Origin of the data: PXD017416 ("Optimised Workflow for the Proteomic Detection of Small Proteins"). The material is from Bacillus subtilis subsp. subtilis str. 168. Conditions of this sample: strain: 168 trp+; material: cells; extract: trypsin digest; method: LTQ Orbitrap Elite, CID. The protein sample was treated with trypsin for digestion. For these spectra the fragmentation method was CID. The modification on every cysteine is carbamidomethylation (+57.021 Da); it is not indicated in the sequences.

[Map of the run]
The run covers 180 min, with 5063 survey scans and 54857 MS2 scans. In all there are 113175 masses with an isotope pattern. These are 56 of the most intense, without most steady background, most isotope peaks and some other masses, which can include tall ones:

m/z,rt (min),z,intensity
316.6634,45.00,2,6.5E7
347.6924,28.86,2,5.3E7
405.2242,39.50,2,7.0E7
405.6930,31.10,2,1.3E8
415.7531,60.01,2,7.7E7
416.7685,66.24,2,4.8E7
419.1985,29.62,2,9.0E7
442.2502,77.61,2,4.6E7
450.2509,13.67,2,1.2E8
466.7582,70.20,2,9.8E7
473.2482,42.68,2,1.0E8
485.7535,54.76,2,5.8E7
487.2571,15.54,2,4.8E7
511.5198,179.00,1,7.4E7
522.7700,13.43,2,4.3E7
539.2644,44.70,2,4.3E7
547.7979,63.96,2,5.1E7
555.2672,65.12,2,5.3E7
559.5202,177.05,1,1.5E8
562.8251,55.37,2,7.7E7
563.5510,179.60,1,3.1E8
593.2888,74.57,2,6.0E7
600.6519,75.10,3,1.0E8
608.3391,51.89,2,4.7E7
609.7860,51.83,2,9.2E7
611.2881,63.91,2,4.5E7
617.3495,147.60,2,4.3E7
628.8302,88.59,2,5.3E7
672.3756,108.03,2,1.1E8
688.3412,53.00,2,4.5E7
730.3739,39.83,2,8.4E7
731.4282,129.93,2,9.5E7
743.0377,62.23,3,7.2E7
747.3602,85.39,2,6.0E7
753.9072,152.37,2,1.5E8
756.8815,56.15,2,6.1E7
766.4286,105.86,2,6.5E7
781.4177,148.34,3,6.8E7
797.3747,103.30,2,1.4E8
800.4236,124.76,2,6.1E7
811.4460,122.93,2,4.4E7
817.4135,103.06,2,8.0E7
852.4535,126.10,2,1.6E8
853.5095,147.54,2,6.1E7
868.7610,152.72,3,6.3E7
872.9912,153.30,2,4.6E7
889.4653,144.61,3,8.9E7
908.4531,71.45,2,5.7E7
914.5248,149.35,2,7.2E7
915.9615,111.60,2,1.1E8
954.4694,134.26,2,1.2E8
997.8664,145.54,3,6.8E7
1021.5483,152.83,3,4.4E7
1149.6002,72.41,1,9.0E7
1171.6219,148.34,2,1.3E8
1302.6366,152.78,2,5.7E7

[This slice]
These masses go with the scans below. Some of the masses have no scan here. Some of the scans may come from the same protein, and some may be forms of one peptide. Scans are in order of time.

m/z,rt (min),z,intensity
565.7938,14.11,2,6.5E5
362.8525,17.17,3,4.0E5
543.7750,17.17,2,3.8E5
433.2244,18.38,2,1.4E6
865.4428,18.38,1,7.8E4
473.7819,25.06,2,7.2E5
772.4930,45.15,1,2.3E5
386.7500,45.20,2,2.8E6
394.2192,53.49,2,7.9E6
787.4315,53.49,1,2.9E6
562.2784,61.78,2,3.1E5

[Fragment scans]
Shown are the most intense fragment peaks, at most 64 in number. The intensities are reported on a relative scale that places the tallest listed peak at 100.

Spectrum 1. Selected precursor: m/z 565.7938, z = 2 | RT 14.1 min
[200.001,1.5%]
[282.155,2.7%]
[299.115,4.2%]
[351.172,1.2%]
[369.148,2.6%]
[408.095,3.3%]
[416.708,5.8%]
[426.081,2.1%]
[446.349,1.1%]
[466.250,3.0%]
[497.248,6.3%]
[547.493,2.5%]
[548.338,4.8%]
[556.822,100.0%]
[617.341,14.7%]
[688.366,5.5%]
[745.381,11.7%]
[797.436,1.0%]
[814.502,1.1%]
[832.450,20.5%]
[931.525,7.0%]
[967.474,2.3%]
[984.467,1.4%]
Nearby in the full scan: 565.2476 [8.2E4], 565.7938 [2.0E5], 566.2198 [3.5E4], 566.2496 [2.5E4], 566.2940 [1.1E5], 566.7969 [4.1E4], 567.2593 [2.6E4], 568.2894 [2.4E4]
Plausible peptides: {"QAVSGAGNEAVK": "very strong"}
Source protein: Aspartate-semialdehyde dehydrogenase (asd, Q04797)
Fragment assignments:
m/z 617.341: y6
m/z 688.366: y7
m/z 745.381: y8
m/z 416.708: y9 2+
m/z 466.250: y10 2+
m/z 984.467: b11
m/z 282.155: b3-NH3
m/z 497.248: b6-NH3
m/z 967.474: b11-NH3

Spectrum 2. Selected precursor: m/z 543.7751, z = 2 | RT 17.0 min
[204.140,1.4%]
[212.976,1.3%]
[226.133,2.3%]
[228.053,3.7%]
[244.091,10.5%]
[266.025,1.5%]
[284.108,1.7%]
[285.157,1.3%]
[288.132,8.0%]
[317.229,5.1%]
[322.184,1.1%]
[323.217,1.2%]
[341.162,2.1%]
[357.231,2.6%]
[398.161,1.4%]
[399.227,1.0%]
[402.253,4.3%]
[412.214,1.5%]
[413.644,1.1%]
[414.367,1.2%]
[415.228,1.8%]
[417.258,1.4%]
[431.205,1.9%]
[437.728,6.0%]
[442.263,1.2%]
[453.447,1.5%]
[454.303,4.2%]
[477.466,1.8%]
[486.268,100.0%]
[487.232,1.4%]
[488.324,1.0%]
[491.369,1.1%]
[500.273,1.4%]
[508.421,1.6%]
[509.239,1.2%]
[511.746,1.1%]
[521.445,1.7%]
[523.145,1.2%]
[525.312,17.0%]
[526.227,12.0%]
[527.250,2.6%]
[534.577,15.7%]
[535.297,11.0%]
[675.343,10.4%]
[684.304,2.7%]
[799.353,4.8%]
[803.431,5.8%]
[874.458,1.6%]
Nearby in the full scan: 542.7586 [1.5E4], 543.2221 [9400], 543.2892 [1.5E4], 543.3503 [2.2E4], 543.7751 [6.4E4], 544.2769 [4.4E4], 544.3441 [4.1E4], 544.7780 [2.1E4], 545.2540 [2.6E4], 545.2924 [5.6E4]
Plausible peptides: {"DPAKEEELR": "very strong"}
Source protein: Methionine--tRNA ligase (metG, P37465)
Fragment assignments:
m/z 417.258: y3
m/z 675.343: y5
m/z 803.431: y6
m/z 874.458: y7
m/z 437.728: y7 2+
m/z 486.268: y8 2+
m/z 412.214: b4
m/z 799.353: b7
m/z 399.227: y3-H2O

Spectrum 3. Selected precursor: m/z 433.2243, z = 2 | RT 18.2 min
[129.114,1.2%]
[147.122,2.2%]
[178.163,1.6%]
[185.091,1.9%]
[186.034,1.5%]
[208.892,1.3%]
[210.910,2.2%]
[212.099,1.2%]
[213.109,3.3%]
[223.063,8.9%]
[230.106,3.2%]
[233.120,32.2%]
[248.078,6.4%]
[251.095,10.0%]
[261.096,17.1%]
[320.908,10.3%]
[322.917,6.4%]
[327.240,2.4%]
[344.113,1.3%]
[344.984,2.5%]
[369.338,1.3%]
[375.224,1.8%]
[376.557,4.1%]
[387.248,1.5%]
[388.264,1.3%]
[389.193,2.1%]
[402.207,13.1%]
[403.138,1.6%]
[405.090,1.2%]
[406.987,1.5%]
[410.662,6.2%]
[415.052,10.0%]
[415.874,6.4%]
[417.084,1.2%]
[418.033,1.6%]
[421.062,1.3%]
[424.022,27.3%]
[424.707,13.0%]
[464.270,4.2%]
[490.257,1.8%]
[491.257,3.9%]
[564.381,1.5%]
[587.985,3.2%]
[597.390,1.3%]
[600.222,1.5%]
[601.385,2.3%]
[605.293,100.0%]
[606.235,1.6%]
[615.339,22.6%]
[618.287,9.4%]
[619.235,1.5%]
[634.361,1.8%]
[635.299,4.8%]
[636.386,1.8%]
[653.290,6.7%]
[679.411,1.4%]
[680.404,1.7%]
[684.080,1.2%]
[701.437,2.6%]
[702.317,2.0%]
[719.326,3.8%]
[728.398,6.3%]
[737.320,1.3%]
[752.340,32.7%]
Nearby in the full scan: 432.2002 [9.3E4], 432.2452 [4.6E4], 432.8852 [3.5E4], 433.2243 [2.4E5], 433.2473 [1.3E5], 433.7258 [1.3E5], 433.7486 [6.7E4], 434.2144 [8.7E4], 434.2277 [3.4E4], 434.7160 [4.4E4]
Plausible peptides: {"IFNNETK": "very strong"}
Source protein: Putative tRNA-binding protein YtpR (ytpR, O34943)
Fragment assignments:
m/z 491.257: y4
m/z 605.293: y5
m/z 752.340: y6
m/z 618.287: b5
m/z 719.326: b6
m/z 702.317: b6-NH3
m/z 424.707: precursor-NH3 2+

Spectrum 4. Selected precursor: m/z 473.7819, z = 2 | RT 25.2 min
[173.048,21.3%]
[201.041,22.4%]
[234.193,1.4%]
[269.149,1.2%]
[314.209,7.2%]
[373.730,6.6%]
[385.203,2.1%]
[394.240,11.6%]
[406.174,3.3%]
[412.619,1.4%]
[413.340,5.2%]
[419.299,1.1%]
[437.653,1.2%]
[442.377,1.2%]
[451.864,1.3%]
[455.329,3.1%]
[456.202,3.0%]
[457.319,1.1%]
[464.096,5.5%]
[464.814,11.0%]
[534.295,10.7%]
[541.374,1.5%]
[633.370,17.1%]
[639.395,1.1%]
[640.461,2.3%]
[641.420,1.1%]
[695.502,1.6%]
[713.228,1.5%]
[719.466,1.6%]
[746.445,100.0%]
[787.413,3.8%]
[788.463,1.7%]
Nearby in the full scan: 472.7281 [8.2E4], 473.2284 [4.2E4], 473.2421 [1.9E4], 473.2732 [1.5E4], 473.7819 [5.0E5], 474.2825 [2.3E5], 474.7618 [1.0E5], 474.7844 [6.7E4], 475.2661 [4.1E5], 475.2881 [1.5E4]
Plausible peptides: {"TVLVQTASK": "weak"}
Source protein: Phosphocarrier protein HPr (ptsH, P08877), if the peptide is right
Fragment assignments:
m/z 534.295: y5
m/z 633.370: y6
m/z 746.445: y7
m/z 373.730: y7 2+
m/z 314.209: b3

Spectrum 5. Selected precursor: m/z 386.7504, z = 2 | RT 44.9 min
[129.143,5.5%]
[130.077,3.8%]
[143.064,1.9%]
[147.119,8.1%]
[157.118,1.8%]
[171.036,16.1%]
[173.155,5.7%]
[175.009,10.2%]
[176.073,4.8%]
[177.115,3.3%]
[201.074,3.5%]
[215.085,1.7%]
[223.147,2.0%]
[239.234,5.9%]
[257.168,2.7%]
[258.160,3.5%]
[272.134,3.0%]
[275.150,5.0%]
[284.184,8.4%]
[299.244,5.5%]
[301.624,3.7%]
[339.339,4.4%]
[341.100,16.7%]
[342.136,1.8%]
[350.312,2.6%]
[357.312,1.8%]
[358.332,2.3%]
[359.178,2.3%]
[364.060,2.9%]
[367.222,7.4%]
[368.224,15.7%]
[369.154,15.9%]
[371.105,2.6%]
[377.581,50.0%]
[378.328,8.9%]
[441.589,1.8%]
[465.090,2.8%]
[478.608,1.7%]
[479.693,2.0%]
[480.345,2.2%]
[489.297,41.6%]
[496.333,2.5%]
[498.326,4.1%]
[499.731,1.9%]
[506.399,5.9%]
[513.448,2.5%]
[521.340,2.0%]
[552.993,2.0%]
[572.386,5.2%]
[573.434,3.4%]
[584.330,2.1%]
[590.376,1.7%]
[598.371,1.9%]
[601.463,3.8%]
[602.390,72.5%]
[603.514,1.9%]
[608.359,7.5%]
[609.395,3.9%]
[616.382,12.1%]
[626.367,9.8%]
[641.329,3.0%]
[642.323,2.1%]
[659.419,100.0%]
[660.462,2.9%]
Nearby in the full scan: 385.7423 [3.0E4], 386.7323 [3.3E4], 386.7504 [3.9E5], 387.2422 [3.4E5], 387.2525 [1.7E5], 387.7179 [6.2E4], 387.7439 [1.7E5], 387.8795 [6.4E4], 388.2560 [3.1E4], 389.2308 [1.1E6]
Plausible peptides: {"IGLTIQK": "strong"}
Source protein: Peptide chain release factor 1 (prfA, P45872)
Fragment assignments:
m/z 489.297: y4
m/z 602.390: y5
m/z 659.419: y6
m/z 498.326: b5
m/z 626.367: b6
m/z 367.222: b4-H2O
m/z 608.359: b6-H2O

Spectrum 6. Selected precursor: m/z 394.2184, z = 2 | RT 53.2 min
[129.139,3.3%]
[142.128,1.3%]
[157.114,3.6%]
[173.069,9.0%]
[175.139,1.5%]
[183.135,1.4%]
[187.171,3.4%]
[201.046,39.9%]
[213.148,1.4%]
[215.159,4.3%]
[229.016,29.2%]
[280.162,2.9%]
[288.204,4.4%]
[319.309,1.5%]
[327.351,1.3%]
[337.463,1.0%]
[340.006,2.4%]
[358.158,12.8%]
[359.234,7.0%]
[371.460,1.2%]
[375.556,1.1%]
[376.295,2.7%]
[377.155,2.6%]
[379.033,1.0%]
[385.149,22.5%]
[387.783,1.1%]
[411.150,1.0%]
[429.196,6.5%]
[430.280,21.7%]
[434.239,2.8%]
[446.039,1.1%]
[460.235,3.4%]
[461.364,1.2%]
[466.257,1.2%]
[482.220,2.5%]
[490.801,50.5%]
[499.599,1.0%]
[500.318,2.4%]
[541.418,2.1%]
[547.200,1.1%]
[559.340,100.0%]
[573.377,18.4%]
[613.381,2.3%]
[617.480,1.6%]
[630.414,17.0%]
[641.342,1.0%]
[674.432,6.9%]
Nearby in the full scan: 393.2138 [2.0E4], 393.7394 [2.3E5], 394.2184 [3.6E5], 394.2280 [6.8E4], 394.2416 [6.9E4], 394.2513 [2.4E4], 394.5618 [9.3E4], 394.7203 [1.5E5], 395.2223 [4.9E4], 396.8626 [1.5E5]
Plausible peptides: {"DIEAALR": "very strong"}
Source protein: Ribokinase (rbsK, P36945)
Fragment assignments:
m/z 288.204: y2
m/z 359.234: y3
m/z 430.280: y4
m/z 559.340: y5
m/z 280.162: y5 2+
m/z 358.158: b3
m/z 429.196: b4
m/z 482.220: b5-H2O

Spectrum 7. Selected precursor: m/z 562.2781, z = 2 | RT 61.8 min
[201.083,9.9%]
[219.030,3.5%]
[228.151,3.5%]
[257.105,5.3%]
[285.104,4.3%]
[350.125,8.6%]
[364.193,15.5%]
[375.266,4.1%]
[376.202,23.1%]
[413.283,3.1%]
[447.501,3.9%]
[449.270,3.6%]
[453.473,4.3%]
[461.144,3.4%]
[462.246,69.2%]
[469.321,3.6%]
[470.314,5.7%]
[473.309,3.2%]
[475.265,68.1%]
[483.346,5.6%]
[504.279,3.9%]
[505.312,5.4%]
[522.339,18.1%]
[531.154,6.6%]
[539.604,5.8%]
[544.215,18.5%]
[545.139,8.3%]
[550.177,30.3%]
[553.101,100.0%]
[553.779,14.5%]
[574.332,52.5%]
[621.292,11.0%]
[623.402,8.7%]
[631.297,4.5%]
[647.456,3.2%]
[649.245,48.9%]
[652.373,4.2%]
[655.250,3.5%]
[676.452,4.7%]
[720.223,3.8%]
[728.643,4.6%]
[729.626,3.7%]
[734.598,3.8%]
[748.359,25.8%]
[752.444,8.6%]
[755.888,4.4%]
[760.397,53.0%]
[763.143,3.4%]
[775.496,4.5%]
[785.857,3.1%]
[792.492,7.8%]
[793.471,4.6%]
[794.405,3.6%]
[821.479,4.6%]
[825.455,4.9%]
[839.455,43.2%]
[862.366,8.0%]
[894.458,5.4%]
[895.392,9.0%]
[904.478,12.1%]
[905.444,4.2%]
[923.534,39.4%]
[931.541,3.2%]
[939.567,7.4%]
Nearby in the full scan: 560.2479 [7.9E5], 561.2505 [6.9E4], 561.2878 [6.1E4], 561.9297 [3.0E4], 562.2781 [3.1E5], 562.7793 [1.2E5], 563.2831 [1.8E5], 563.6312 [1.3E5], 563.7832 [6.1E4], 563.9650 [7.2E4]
Plausible peptides: {"AEYWVVNSR": "very strong"}
Source protein: Teichoic acid poly(glycerol phosphate) polymerase (tagF, P13485)
Fragment assignments:
m/z 376.202: y3
m/z 475.265: y4
m/z 574.332: y5
m/z 760.397: y6
m/z 462.246: y7 2+
m/z 201.083: b2
m/z 748.359: b6
m/z 905.444: y7-H2O
m/z 631.297: b5-H2O
m/z 553.779: precursor-NH3 2+

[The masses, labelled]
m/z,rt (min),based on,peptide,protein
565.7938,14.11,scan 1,QAVSGAGNEAVK,asd
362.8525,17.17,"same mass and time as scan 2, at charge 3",DPAKEEELR,metG
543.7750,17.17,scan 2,DPAKEEELR,metG
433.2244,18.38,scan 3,IFNNETK,ytpR
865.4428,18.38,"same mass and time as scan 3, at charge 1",IFNNETK,ytpR
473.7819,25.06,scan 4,TVLVQTASK (only a guess),"ptsH, if the peptide is right"
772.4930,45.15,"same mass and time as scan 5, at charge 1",IGLTIQK,prfA
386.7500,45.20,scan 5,IGLTIQK,prfA
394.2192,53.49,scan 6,DIEAALR,rbsK
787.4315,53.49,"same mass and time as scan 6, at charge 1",DIEAALR,rbsK
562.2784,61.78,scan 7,AEYWVVNSR,tagF